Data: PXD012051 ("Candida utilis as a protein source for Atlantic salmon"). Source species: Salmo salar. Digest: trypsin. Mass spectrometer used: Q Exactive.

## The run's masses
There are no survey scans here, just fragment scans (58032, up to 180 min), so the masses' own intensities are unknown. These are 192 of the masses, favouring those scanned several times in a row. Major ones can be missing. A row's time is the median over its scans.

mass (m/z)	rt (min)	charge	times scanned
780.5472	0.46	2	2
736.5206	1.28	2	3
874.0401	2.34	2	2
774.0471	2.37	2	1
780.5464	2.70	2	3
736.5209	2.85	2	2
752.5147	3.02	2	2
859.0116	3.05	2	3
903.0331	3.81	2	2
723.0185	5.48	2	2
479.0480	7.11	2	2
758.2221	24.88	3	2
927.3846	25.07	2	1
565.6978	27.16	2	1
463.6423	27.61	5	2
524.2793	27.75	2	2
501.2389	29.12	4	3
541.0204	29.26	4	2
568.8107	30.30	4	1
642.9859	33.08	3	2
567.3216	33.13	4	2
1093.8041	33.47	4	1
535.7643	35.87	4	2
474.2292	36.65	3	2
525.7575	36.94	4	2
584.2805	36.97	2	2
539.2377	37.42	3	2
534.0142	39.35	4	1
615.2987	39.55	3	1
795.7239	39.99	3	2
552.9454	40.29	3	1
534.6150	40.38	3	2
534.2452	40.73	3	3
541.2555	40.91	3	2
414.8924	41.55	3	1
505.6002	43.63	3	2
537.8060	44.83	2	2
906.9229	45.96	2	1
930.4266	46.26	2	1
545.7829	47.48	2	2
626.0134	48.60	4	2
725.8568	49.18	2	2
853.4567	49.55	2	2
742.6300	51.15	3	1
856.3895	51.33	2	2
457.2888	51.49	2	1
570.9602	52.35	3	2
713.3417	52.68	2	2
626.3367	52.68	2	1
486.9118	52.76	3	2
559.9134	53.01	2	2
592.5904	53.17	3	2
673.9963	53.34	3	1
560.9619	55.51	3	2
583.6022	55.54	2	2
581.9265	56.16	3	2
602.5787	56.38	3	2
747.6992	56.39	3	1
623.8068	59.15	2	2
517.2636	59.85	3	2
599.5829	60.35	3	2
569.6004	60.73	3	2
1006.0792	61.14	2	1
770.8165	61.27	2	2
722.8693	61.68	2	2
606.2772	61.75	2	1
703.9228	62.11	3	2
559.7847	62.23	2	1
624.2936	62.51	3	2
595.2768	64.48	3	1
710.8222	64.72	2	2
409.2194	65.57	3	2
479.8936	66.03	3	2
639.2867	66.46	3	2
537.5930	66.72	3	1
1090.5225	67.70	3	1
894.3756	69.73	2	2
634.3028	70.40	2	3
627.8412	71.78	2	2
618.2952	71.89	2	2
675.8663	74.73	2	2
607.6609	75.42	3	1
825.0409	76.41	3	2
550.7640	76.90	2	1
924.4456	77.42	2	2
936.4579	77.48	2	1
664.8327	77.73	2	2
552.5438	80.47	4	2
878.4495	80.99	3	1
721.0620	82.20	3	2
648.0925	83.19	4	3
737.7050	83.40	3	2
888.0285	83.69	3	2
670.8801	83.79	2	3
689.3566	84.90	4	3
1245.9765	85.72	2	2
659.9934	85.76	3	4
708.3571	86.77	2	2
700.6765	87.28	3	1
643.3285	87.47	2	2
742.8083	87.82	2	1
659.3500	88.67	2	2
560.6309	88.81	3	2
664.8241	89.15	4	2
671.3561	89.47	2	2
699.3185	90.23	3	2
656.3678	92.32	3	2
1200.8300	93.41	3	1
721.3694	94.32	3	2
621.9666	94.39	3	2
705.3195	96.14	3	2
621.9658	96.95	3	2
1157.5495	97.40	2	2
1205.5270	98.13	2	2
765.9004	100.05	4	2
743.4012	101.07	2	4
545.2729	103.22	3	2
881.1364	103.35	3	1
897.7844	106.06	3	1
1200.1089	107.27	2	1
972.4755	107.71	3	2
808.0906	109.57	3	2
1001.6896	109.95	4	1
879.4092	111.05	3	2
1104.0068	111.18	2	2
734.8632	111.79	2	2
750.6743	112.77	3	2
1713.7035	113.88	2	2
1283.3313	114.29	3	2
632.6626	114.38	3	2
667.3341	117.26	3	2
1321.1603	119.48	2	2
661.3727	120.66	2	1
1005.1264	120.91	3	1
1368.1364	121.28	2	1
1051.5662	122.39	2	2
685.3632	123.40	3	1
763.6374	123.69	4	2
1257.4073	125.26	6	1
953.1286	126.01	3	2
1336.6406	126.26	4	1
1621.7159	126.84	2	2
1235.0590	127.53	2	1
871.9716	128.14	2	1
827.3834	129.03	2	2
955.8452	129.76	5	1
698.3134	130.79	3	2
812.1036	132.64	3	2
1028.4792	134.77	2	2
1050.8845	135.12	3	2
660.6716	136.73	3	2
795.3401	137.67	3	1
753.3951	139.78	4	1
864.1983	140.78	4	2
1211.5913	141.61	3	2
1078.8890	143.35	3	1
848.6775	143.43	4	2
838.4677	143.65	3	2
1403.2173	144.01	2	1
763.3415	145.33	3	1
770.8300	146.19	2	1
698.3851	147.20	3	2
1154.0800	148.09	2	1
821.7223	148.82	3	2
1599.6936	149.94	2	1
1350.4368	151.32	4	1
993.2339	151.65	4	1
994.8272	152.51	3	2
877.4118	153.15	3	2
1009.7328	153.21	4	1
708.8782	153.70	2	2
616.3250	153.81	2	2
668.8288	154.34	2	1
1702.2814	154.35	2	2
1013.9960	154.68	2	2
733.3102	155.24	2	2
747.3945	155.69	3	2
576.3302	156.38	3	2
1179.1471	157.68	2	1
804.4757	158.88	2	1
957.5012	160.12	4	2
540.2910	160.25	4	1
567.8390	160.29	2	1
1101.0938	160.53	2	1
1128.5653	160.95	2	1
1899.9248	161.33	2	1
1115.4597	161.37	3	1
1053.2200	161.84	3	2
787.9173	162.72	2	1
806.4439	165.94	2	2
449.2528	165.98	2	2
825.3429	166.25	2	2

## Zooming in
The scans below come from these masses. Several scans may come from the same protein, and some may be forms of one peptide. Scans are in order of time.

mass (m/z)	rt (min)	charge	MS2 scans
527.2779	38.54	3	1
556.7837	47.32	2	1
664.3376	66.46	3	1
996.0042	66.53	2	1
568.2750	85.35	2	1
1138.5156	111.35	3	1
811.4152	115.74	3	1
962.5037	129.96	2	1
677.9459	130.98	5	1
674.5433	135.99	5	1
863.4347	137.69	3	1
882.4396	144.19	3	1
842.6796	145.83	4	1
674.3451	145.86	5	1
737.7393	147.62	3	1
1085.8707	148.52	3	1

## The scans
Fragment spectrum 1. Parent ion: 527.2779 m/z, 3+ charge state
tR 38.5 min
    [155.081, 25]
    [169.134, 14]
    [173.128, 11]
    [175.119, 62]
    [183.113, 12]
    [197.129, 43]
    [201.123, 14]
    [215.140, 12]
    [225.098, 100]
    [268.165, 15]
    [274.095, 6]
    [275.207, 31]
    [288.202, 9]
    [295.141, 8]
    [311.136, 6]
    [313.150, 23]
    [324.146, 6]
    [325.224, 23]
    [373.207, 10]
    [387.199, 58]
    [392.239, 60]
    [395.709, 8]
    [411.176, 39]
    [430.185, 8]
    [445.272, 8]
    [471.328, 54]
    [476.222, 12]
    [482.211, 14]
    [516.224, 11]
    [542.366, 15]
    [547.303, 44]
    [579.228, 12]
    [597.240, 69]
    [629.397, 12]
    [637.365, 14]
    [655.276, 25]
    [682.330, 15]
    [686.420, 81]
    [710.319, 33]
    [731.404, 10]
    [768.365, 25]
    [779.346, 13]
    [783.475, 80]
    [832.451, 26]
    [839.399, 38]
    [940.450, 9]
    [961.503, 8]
Possible peptides:
#1 SHWADLSPGSAPVKK	0.99
Protein: Hemoglobin subunit alpha (hba, P11251) (or a close relative)
Peak assignments: y2 275.207; y4 471.328; y5 542.366; y6 629.397; y7 686.420; y8 783.475; y8++ 392.239; b2 225.098; b3 411.176; b4 482.211; b5 597.240; b6 710.319; b9++ 476.222; b5-H2O 579.228; b7-H2O 779.346; a6 682.330; internal-PG 155.081; internal-PV-CO 169.134; internal-LS-CO 173.128; internal-LS-H2O 183.113; internal-PV 197.129; internal-LS 201.123; internal-APV 268.165; internal-PGSA 313.150; internal-HW 324.146; internal-PVK 325.224

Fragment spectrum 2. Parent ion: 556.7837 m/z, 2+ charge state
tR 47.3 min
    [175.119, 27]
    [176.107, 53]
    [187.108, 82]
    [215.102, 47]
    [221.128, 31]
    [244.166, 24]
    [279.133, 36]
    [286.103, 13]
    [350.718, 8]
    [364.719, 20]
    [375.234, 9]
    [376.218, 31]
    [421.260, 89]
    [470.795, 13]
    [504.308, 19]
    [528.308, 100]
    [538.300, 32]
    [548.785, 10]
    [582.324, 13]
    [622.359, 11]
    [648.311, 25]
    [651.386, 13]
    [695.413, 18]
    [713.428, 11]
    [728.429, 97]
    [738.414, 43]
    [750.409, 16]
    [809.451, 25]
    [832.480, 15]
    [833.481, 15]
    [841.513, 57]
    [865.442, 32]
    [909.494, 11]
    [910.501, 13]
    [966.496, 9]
Possible peptides:
#1 DSTASIYVTR	0.99
Protein: Cadherin-11 (LOC106561988, A0A1S3KTK4)
Peak assignments: y1 175.119; y3 375.234; y4 538.300; y5 651.386; y6 738.414; y7 809.451; y8 910.501; b3-H2O 286.103

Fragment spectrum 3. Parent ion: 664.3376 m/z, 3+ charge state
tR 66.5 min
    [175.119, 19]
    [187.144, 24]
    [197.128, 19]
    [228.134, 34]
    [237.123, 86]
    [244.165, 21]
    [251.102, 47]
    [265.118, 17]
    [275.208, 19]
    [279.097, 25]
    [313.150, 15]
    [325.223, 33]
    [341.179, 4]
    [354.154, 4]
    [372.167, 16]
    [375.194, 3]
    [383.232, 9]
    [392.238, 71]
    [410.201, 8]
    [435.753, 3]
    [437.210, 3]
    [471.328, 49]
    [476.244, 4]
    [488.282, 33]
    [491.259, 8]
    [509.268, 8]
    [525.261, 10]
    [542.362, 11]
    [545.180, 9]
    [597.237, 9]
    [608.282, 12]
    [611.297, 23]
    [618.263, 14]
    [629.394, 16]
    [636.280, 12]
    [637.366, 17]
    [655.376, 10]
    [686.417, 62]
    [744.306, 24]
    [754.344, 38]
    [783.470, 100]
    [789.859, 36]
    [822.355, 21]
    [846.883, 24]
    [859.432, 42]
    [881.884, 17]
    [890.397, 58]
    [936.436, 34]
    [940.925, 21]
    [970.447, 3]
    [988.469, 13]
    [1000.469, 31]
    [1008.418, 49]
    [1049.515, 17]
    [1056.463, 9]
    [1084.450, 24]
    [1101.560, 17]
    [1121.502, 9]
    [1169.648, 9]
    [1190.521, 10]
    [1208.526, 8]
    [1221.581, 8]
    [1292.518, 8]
Against scan 1, this peptide measures about 411.18 Da heavier. The peaks in common include scan 1's y2, y4, y5, y6, y7, y8 and y8++. Moved by the same mass: scan 1's b2 to 636.280 (b5 here), b3 to 822.355 (b6 here), b5 to 1008.418 (b8 here), b6 to 1121.502 (b9 here).
Possible peptides:
#1 TYFSHWADLSPGSAPVKK	0.99
Protein: Hemoglobin subunit alpha (hba, P11251) (or a close relative)
Peak assignments: y2 275.208; y4 471.328; y5 542.362; y6 629.394; y7 686.417; y8 783.470; y8++ 392.238; y9++ 435.753; y12 1169.648; b2 265.118; b5 636.280; b6 822.355; b8 1008.418; b9 1121.502; b10 1208.526; y8-H2O++ 383.232; b5-H2O 618.263; b10-H2O 1190.521; a2 237.123; a5 608.282; internal-PV 197.128; internal-PGSA 313.150; internal-PVK 325.223; internal-FSH-H2O 354.154; internal-FSH 372.167; internal-PGSAP 410.201; internal-PGSAPV 509.268

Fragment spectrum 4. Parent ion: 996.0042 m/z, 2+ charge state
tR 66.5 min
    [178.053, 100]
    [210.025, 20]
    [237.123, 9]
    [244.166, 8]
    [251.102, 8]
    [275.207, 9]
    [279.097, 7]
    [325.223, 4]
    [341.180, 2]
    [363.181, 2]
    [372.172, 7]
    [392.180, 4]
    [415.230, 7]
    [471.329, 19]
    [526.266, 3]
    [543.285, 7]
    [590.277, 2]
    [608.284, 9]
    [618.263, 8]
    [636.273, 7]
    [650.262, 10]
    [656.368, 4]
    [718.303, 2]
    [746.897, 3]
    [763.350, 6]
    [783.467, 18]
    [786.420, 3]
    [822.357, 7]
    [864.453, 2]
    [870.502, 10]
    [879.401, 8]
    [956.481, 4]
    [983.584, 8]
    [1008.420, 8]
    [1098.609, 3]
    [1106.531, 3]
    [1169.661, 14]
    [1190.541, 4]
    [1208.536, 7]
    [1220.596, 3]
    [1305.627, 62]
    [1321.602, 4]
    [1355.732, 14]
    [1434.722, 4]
Same neutral mass as scan 3, at another charge and at about the same time. Shared peaks include that scan's b5, b6, b8, b10, y2, y4, y8 and y12.
Possible peptides:
#1 TYFSHWADLSPGSAPVKK	0.99
Protein: Hemoglobin subunit alpha (hba, P11251) (or a close relative)
Peak assignments: y2 275.207; y4 471.329; y8 783.467; y9 870.502; y10 983.584; y11 1098.609; y12 1169.661; y13 1355.732; y14++ 746.897; b5 636.273; b6 822.357; b8 1008.420; b10 1208.536; b5-H2O 618.263; a2 237.123; a5 608.284; internal-PVK 325.223

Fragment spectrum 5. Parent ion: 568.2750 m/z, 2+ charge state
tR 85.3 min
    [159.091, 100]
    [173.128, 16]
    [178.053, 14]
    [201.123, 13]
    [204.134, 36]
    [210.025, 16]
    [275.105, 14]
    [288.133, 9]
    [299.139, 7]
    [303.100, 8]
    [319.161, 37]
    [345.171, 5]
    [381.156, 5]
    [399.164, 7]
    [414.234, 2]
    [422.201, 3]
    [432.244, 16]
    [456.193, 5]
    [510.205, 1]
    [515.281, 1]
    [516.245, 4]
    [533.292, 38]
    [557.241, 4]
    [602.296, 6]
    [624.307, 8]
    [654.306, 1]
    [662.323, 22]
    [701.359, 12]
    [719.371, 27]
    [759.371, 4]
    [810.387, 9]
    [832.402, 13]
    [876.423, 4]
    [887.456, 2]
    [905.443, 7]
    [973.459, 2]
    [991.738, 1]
Possible peptides:
#1 ETWWTIDGK	0.99
Protein: Interleukin 1 receptor accessory protein (il-1racp, Q70YG5)
Peak assignments: y2 204.134; y3 319.161; y4 432.244; y5 533.292; y6 719.371; y7 905.443; y4-H2O 414.234; y5-H2O 515.281; y6-H2O 701.359; b3-H2O 399.164; internal-TW 288.133; internal-WTID 516.245; immonium W 159.091

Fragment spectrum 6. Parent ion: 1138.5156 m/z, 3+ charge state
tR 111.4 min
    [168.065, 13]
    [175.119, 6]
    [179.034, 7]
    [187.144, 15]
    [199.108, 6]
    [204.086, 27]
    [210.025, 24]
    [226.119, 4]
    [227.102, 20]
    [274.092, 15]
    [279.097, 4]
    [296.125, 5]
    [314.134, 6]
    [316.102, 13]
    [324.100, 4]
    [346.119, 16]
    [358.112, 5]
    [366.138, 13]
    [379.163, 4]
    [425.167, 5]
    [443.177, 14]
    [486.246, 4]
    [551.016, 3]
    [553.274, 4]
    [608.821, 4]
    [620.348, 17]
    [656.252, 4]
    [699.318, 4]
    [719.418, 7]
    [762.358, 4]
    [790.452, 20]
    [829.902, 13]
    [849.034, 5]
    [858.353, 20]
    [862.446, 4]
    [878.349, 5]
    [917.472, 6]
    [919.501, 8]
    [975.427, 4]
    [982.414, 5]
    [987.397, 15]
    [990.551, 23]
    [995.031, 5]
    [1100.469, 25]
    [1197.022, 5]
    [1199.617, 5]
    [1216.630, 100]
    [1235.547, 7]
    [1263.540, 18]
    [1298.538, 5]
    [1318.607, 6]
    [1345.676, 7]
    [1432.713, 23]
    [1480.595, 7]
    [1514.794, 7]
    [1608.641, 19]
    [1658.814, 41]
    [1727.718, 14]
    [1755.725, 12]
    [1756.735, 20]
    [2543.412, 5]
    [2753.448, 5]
Possible peptides:
#1 GASNRPC(+57.02)DEIYC(+57.02)GQFPESEPEAEAVANFLR	0.99
Protein: Carboxypeptidase B2 (LOC106574315, A0A1S3MQX7)
Peak assignments: y1 175.119; y5 620.348; y6 719.418; y7 790.452; y8 919.501; y9 990.551; y11 1216.630; y11++ 608.821; y12 1345.676; y13 1432.713; y15 1658.814; y15++ 829.902; b5 486.246; b8 858.353; b9 987.397; b10 1100.469; b11 1263.540; b13 1480.595; b14 1608.641; b15 1755.725; b15++ 878.349; y11-NH3 1199.617; b17-H2O++ 982.414; a11 1235.547; a15 1727.718; internal-PE-CO 199.108; internal-PE 227.102; internal-PES-H2O 296.125; internal-PES 314.134; internal-YC(+57.02) 324.100; internal-C(+57.02)GQ 346.119; internal-PESE 443.177; b15 isotope 1756.735

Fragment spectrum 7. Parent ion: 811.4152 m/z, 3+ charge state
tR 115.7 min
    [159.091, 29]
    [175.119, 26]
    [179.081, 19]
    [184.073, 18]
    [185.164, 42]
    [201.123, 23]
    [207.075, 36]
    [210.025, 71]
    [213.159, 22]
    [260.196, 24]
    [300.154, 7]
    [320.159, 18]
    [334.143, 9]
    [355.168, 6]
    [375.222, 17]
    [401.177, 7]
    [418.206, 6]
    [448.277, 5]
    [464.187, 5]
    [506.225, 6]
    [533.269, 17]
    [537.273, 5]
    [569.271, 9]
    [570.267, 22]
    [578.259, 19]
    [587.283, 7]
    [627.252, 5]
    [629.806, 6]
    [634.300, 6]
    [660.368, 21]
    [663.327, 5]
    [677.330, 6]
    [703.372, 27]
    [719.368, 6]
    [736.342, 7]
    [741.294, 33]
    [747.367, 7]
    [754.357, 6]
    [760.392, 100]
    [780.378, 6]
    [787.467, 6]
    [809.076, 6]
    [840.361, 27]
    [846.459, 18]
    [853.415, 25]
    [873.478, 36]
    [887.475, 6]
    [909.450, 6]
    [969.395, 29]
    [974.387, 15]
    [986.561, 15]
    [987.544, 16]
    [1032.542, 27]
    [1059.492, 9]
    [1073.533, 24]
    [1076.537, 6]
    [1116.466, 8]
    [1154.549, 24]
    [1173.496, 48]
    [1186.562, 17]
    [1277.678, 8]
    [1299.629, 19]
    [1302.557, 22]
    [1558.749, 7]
Possible peptides:
#1 HLGFDPSVVSDYQLLGGISEAAR with an M+1 precursor	0.90
Protein: Lysosomal Pro-X carboxypeptidase isoform X1 (prcp, A0ABM3DMQ5)
Peak assignments: y1 175.119; y5 533.269; y7 703.372; y8 760.392; y9 873.478; y10 986.561; y12 1277.678; b5 570.267; b7 754.357; b8 853.415; b11 1154.549; b14 1558.749; b7-H2O 736.342; b8-H2O++ 418.206

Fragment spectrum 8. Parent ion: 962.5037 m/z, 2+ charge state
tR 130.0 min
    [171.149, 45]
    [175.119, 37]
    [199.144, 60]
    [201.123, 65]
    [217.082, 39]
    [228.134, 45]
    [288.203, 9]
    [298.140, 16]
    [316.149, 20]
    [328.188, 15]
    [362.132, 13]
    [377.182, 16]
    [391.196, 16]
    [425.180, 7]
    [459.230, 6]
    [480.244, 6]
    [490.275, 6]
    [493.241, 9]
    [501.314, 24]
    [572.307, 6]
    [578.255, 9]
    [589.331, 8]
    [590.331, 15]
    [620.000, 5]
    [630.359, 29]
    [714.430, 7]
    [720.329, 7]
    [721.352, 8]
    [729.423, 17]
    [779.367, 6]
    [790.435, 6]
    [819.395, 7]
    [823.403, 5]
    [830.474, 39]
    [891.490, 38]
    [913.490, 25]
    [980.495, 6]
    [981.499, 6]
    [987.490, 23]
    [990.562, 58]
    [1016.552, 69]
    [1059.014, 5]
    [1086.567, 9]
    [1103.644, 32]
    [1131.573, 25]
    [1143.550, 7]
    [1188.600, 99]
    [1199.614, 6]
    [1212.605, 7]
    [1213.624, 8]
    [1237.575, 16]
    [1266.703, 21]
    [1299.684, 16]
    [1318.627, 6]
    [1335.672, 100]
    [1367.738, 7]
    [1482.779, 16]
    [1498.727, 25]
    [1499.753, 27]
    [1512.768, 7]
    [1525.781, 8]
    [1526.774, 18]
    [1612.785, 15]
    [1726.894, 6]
Possible peptides:
#1 VVLNYFGDWTVENVLR	0.99
Protein: Interleukin 1 receptor accessory protein (il-1racp, Q70YG5)
Peak assignments: y1 175.119; y2 288.203; y4 501.314; y5 630.359; y6 729.423; y7 830.474; y8 1016.552; y9 1131.573; y10 1188.600; y11 1335.672; y12 1498.727; y13 1612.785; b2 199.144; b5 589.331; y11-NH3 1318.627; b5-NH3 572.307; a2 171.149; internal-TV 201.123; internal-LN 228.134; internal-LNY 391.196; internal-NYF 425.180
Probably co-isolated: VDLLDTYIVTSITVTNR [z=2] - b3 328.188; y8 891.490; y9 990.562; y10 1103.644; y11 1266.703; y13 1482.779

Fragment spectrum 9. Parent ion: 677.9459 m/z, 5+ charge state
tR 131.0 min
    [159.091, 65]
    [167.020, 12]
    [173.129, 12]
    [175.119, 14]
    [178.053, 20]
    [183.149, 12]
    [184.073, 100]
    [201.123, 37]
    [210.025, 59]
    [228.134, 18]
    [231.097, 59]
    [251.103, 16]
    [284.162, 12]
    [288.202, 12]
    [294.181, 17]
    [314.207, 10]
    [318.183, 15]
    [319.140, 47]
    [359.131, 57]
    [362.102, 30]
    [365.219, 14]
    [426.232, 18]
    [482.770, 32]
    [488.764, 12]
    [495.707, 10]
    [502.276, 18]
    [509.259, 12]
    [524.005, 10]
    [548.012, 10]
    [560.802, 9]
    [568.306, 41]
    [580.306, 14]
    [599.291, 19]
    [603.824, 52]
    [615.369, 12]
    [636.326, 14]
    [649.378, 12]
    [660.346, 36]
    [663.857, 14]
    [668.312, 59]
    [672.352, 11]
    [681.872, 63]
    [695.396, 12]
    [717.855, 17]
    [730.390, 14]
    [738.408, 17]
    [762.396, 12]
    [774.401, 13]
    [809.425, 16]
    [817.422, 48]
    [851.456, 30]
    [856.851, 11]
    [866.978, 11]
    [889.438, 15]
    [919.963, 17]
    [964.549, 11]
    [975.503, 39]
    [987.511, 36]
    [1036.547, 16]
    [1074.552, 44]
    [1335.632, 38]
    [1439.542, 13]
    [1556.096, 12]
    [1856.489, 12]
Possible peptides:
#1 KHGGVIMGAIGNAVGLMDDLVGGM(+15.99)SGLSDLHAFK with an M+2 precursor	0.99
Protein: Hemoglobin subunit alpha (hba, P11251) (or a close relative)
Peak assignments: y2 294.181; y3 365.219; y4 502.276; y5 615.369; y6 730.390; y7 817.422; y9 987.511; y10 1074.552; y13 1335.632; y13++ 668.312; y14++ 717.855; y15++ 774.401; y17++ 889.438; b9 851.456; b9++ 426.232; b10 964.549; b10++ 482.770; b12++ 568.306; b13++ 603.824; b15++ 681.872; b16++ 738.408; b20++ 975.503; y13-CH4SO++ 636.326; b8-H2O 762.396; internal-LS-CO 173.129; internal-LS 201.123; internal-AVG 228.134; internal-MDD 362.102

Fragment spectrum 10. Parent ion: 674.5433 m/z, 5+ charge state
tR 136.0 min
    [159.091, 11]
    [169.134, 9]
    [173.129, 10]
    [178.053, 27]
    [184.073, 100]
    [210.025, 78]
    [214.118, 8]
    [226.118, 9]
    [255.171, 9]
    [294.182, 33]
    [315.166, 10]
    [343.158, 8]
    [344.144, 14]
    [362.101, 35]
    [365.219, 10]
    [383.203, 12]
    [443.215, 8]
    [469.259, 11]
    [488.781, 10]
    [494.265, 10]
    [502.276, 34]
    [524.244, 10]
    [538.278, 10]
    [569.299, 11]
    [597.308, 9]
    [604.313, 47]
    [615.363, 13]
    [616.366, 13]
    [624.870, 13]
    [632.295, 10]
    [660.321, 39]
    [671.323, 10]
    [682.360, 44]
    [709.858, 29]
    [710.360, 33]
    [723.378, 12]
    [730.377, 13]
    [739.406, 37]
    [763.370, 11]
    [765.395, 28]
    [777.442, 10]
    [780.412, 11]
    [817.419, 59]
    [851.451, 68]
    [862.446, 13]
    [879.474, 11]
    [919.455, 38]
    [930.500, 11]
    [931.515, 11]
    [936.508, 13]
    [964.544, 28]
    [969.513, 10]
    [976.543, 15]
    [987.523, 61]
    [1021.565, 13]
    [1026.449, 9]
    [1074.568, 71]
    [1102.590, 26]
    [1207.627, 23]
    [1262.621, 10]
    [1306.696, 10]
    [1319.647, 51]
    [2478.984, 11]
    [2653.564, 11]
Possible peptides:
#1 KHGGVIMGAIGN(+0.98)AVGLMDDLVGGMSGLSDLHAFK	0.95
Protein: Hemoglobin subunit alpha (hba, P11251) (or a close relative)
Peak assignments: y2 294.182; y3 365.219; y4 502.276; y5 615.363; y6 730.377; y7 817.419; y8 930.500; y9 987.523; y9++ 494.265; y10 1074.568; y12 1262.621; y13 1319.647; y13++ 660.321; y14++ 709.858; b8 780.412; b9 851.451; b10 964.544; b11 1021.565; b13 1207.627; b13++ 604.313; b14 1306.696; b15++ 682.360; b19++ 919.455; y9-H2O 969.513; internal-GGV 214.118; internal-GN(+0.98)AV 343.158; internal-DDL 344.144; internal-MDD 362.101; internal-DDLV 443.215; internal-LHAF 469.259; y14++ isotope 710.360

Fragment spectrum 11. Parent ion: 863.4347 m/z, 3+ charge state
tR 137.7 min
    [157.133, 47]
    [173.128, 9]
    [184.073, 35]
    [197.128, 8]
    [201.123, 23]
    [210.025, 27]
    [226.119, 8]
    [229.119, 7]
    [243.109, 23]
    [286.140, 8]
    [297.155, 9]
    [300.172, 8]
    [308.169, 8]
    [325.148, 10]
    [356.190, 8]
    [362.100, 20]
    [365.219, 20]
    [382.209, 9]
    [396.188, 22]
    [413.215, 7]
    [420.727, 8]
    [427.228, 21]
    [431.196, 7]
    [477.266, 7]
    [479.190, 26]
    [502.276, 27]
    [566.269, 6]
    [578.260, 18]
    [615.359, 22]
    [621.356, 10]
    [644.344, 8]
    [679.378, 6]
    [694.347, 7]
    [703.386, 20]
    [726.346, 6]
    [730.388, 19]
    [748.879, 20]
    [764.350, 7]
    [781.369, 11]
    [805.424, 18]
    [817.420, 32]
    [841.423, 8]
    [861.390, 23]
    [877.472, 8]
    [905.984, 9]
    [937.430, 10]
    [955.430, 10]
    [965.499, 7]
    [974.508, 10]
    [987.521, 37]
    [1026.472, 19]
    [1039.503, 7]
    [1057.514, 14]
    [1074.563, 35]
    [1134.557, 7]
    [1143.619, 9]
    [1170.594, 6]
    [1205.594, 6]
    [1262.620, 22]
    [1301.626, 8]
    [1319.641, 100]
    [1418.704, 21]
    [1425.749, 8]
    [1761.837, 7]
Against scan 10, the neutral mass is about 780.40 Da lighter. The peaks in common include that scan's y4, y5, y6, y7, y9, y10, y12 and y13. Moved by the same mass: scan 10's b13 to 427.228 (b5 here).
Possible peptides:
#1 AIGNAVGLMDDLVGGMSGLSDLHAFK	0.99
Protein: Hemoglobin subunit alpha (hba, P11251) (or a close relative)
Peak assignments: y3 365.219; y4 502.276; y5 615.359; y6 730.388; y7 817.420; y9 987.521; y10 1074.563; y11 1205.594; y12 1262.620; y13 1319.641; y14 1418.704; y17 1761.837; b4 356.190; b5 427.228; b12 1170.594; y13-H2O 1301.626; b8-NH3 679.378; a2 157.133; internal-LS-CO 173.128; internal-LS 201.123; internal-DL 229.119; internal-GNA 243.109; internal-MDD 362.100

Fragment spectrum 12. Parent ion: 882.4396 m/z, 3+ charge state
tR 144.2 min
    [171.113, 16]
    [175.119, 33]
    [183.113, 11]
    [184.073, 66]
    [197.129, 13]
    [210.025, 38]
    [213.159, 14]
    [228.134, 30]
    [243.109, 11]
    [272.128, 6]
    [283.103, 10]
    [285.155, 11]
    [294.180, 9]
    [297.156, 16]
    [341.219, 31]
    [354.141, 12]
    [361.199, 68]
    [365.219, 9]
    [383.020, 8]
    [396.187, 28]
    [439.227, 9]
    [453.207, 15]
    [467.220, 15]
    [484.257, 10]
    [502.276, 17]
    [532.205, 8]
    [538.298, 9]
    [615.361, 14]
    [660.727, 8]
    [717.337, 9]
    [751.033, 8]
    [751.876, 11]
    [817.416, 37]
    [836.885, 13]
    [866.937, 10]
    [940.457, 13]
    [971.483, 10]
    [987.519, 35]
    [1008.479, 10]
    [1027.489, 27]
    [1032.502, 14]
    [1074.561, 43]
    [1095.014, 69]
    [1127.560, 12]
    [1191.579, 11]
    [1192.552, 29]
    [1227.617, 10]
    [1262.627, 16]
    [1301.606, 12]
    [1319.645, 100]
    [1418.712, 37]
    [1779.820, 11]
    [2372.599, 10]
Compared with scan 11, this peptide measures about 57.01 Da heavier. Shared peaks include that scan's y4, y5, y7, y9, y10, y12, y13 and y14. Moved by the same mass: scan 11's b12 to 1227.617 (b13 here).
Possible peptides:
#1 GAIGNAVGLMDDLVGGMSGLSDLHAFK	0.90
Protein: Hemoglobin subunit alpha (hba, P11251) (or a close relative)
Peak assignments: y2 294.180; y3 365.219; y3++ 183.113; y4 502.276; y5 615.361; y7 817.416; y9 987.519; y10 1074.561; y12 1262.627; y13 1319.645; y14 1418.712; b6 484.257; b13 1227.617; b5-NH3 396.187; b6-NH3 467.220; internal-AVG 228.134; internal-GNA 243.109; internal-IGN 285.155; internal-AVGL 341.219; internal-SDLH 453.207

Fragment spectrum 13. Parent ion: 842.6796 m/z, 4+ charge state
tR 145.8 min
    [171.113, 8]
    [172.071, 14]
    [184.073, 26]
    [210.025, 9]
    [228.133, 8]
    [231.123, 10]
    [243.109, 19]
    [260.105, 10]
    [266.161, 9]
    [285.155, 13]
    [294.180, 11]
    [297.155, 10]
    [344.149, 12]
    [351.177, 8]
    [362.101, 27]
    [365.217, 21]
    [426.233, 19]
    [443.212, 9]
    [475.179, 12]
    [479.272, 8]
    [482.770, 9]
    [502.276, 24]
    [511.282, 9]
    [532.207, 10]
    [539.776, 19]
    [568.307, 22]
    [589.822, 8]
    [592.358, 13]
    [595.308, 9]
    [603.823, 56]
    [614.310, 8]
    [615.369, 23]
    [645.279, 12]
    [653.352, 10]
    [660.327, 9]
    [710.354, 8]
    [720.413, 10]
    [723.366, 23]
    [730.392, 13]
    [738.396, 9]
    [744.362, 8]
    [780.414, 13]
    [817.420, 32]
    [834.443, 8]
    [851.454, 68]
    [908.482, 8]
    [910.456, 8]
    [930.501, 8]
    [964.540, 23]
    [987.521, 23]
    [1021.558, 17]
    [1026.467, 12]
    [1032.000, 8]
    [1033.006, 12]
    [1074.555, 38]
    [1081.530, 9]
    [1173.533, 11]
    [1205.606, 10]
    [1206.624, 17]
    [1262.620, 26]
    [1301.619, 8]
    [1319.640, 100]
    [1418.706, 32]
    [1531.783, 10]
Compared with scan 10, this peptide measures about 0.99 Da lighter. The peaks in common include that scan's y6, y7, y8, y9, y10, y12, y13 and y13++. Shifted by that mass, divided by the ion's charge: that scan's b13 to 1206.624, b13++ to 603.823.
Possible peptides:
#1 KHGGVIMGAIGNAVGLMDDLVGGMSGLSDLHAFK	0.99
Protein: Hemoglobin subunit alpha (hba, P11251) (or a close relative)
Peak assignments: y2 294.180; y3 365.217; y4 502.276; y5 615.369; y6 730.392; y7 817.420; y8 930.501; y9 987.521; y10 1074.555; y11 1205.606; y12 1262.620; y13 1319.640; y13++ 660.327; y14 1418.706; y15 1531.783; y20++ 1032.000; y21++ 1081.530; b2 266.161; b5 479.272; b6 592.358; b8 780.414; b9 851.454; b9++ 426.233; b10 964.540; b10++ 482.770; b11 1021.558; b11++ 511.282; b12++ 568.307; b13 1206.624; b13++ 603.823; b14++ 653.352; y13-H2O 1301.619; b13-NH3++ 595.308; b19-NH3++ 910.456; internal-IG 171.113; internal-GN 172.071; internal-AVG 228.133; internal-GNA 243.109; internal-MGA 260.105; internal-IGN 285.155; internal-HGGV 351.177; internal-MDD 362.101; internal-DDLV 443.212

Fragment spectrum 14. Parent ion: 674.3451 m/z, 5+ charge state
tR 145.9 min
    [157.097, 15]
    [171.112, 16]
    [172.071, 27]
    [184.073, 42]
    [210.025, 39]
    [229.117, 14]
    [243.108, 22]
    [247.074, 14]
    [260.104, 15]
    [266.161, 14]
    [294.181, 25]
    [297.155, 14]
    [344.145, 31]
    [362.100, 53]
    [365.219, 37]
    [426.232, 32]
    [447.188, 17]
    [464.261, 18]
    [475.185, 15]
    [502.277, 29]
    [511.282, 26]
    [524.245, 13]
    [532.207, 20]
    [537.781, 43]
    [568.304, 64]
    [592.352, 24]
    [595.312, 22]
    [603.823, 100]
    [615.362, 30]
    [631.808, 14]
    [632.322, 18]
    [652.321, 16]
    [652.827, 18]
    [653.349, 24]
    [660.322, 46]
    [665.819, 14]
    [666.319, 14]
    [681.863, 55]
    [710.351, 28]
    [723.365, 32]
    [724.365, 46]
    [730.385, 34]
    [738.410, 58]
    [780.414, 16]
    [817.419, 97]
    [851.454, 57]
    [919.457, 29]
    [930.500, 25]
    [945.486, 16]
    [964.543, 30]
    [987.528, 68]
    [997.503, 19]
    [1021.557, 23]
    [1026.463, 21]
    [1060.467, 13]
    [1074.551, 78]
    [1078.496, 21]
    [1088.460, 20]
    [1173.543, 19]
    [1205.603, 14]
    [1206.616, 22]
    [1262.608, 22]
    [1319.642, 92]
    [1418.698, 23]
Same neutral mass as scan 13, at another charge and at about the same time. The peaks in common include scan 13's y8, y9, y10, y11, y12, y13, y13++ and y14.
Possible peptides:
#1 KHGGVIMGAIGNAVGLMDDLVGGMSGLSDLHAFK	0.99
Protein: Hemoglobin subunit alpha (hba, P11251) (or a close relative)
Peak assignments: y2 294.181; y3 365.219; y4 502.277; y5 615.362; y6 730.385; y7 817.419; y8 930.500; y9 987.528; y10 1074.551; y10++ 537.781; y11 1205.603; y12 1262.608; y12++ 631.808; y13 1319.642; y13++ 660.322; y14 1418.698; b2 266.161; b6 592.352; b8 780.414; b9 851.454; b9++ 426.232; b10 964.543; b11 1021.557; b11++ 511.282; b12++ 568.304; b13++ 603.823; b14++ 653.349; b15++ 681.863; b16++ 738.410; b13-NH3++ 595.312; internal-GV 157.097; internal-IG 171.112; internal-GN 172.071; internal-DL 229.117; internal-GNA 243.108; internal-MD 247.074; internal-MGA 260.104; internal-DDL 344.145; internal-MDD 362.100; internal-LMDD 475.185

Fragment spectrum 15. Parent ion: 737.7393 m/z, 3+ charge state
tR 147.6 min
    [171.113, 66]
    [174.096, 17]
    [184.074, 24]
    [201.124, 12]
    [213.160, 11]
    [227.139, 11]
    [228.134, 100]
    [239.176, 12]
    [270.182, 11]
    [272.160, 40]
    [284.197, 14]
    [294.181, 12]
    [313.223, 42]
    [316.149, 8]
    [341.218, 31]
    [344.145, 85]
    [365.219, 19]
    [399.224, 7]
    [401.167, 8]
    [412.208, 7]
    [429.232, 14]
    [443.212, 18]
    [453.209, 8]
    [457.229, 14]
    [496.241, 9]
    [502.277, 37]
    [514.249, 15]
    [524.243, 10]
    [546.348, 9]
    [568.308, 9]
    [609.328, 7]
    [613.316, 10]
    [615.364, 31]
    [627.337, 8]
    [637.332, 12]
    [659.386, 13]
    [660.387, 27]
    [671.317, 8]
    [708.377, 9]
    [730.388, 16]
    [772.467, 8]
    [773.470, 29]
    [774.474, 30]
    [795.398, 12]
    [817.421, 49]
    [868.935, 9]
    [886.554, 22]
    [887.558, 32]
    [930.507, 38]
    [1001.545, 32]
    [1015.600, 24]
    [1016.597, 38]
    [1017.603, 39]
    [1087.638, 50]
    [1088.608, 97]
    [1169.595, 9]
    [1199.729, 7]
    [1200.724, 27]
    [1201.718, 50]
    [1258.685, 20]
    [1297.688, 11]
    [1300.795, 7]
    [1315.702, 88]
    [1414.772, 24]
Possible peptides:
#1 AVGLIDDLVGGLSALSDLHAFK	0.99
Protein: a variant or close relative of Hemoglobin subunit alpha (hba, P11251)
Peak assignments: y2 294.181; y3 365.219; y4 502.277; y5 615.364; y6 730.388; y7 817.421; y8 930.507; y9 1001.545; y12 1258.685; y13 1315.702; y14 1414.772; b2 171.113; b3 228.134; b4 341.218; y13-H2O 1297.688; a4 313.223; internal-VGL 270.182; internal-LSA 272.160; internal-GLI 284.197; internal-LSD 316.149; internal-IDD 344.145; internal-GLID 399.224; internal-LSDL 429.232; internal-DDLV 443.212; internal-SDLH 453.209; internal-LIDD 457.229

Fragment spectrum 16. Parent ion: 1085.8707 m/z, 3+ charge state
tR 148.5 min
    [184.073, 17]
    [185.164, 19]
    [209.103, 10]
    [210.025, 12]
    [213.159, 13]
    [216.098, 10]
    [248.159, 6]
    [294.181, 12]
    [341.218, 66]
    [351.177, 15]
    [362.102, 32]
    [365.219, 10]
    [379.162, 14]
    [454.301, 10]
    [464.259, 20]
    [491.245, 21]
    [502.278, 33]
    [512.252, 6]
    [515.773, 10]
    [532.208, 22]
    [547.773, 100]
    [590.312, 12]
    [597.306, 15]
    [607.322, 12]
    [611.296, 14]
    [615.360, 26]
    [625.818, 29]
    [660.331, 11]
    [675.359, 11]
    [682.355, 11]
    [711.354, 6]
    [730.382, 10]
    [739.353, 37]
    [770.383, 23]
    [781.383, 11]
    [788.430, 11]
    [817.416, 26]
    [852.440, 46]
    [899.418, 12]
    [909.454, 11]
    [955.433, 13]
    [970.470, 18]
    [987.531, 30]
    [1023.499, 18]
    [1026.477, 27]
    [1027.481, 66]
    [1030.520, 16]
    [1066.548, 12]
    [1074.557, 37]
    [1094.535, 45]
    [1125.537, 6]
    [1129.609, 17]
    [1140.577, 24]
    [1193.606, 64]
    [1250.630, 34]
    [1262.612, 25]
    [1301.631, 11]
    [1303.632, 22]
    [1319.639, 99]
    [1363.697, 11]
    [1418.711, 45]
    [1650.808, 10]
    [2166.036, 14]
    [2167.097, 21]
Compared with scan 14, the neutral mass is about 112.10 Da lighter. The peaks in common include scan 14's y6, y7, y9, y10, y12, y13, y13++ and y14. Moved by the same mass, divided by the ion's charge: that scan's b9 to 739.353 (b8 here), b10 to 852.440 (b9 here), b11 to 909.454 (b10 here), b12++ to 512.252 (b11++ here), b13++ to 547.773 (b12++ here).
Possible peptides:
#1 HGGVIM(+15.99)GAIGNAVGLMDDLVGGMSGLSDLHAFK	0.99
Protein: Hemoglobin subunit alpha (hba, P11251) (or a close relative)
Peak assignments: y2 294.181; y3 365.219; y4 502.278; y5 615.360; y6 730.382; y7 817.416; y9 987.531; y10 1074.557; y12 1262.612; y13 1319.639; y13++ 660.331; y14 1418.711; b4 351.177; b5 464.259; b6 611.296; b8 739.353; b9 852.440; b10 909.454; b11 1023.499; b11++ 512.252; b12 1094.535; b12++ 547.773; b13 1193.606; b13++ 597.306; b14 1250.630; b14++ 625.818; b15 1363.697; b15++ 682.355; y13-H2O 1301.631; b8-CH4SO 675.359; b13-CH4SO 1129.609; a8 711.354; a12 1066.548; internal-VI-CO 185.164; internal-HA 209.103; internal-VI 213.159; internal-AVGL 341.218; internal-MDD 362.102

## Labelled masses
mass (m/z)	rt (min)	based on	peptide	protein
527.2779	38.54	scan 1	SHWADLSPGSAPVKK	hba (or a close relative)
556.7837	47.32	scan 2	DSTASIYVTR	Cadherin-11 (A0A1S3KTK4)
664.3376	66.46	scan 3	TYFSHWADLSPGSAPVKK	hba (or a close relative)
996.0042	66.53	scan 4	TYFSHWADLSPGSAPVKK	hba (or a close relative)
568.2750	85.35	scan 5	ETWWTIDGK	il-1racp
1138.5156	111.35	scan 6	GASNRPC(+57.02)DEIYC(+57.02)GQFPESEPEAEAVANFLR	Carboxypeptidase B2 (A0A1S3MQX7)
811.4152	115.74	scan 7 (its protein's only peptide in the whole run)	HLGFDPSVVSDYQLLGGISEAAR with an M+1 precursor	prcp (rests on one peptide)
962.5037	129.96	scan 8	VVLNYFGDWTVENVLR	il-1racp
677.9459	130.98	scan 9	KHGGVIMGAIGNAVGLMDDLVGGM(+15.99)SGLSDLHAFK with an M+2 precursor	hba (or a close relative)
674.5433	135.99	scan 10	KHGGVIMGAIGN(+0.98)AVGLMDDLVGGMSGLSDLHAFK	hba (or a close relative)
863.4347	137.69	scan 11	AIGNAVGLMDDLVGGMSGLSDLHAFK	hba (or a close relative)
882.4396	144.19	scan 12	GAIGNAVGLMDDLVGGMSGLSDLHAFK	hba (or a close relative)
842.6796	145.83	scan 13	KHGGVIMGAIGNAVGLMDDLVGGMSGLSDLHAFK	hba (or a close relative)
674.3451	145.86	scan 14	KHGGVIMGAIGNAVGLMDDLVGGMSGLSDLHAFK	hba (or a close relative)
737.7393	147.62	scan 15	AVGLIDDLVGGLSALSDLHAFK	a variant or close relative of hba
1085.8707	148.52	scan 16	HGGVIM(+15.99)GAIGNAVGLMDDLVGGMSGLSDLHAFK	hba (or a close relative)

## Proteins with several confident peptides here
- Scans 1, 3, 4, 9, 10, 11, 12, 13, 14, 15 and 16: 7 peptides of Hemoglobin subunit alpha (hba, P11251) or of its close relatives.
- Scans 5 and 8: 2 peptides of Interleukin 1 receptor accessory protein (il-1racp, Q70YG5). These scans cover residues 294-302 and 318-333 of its 568 residues.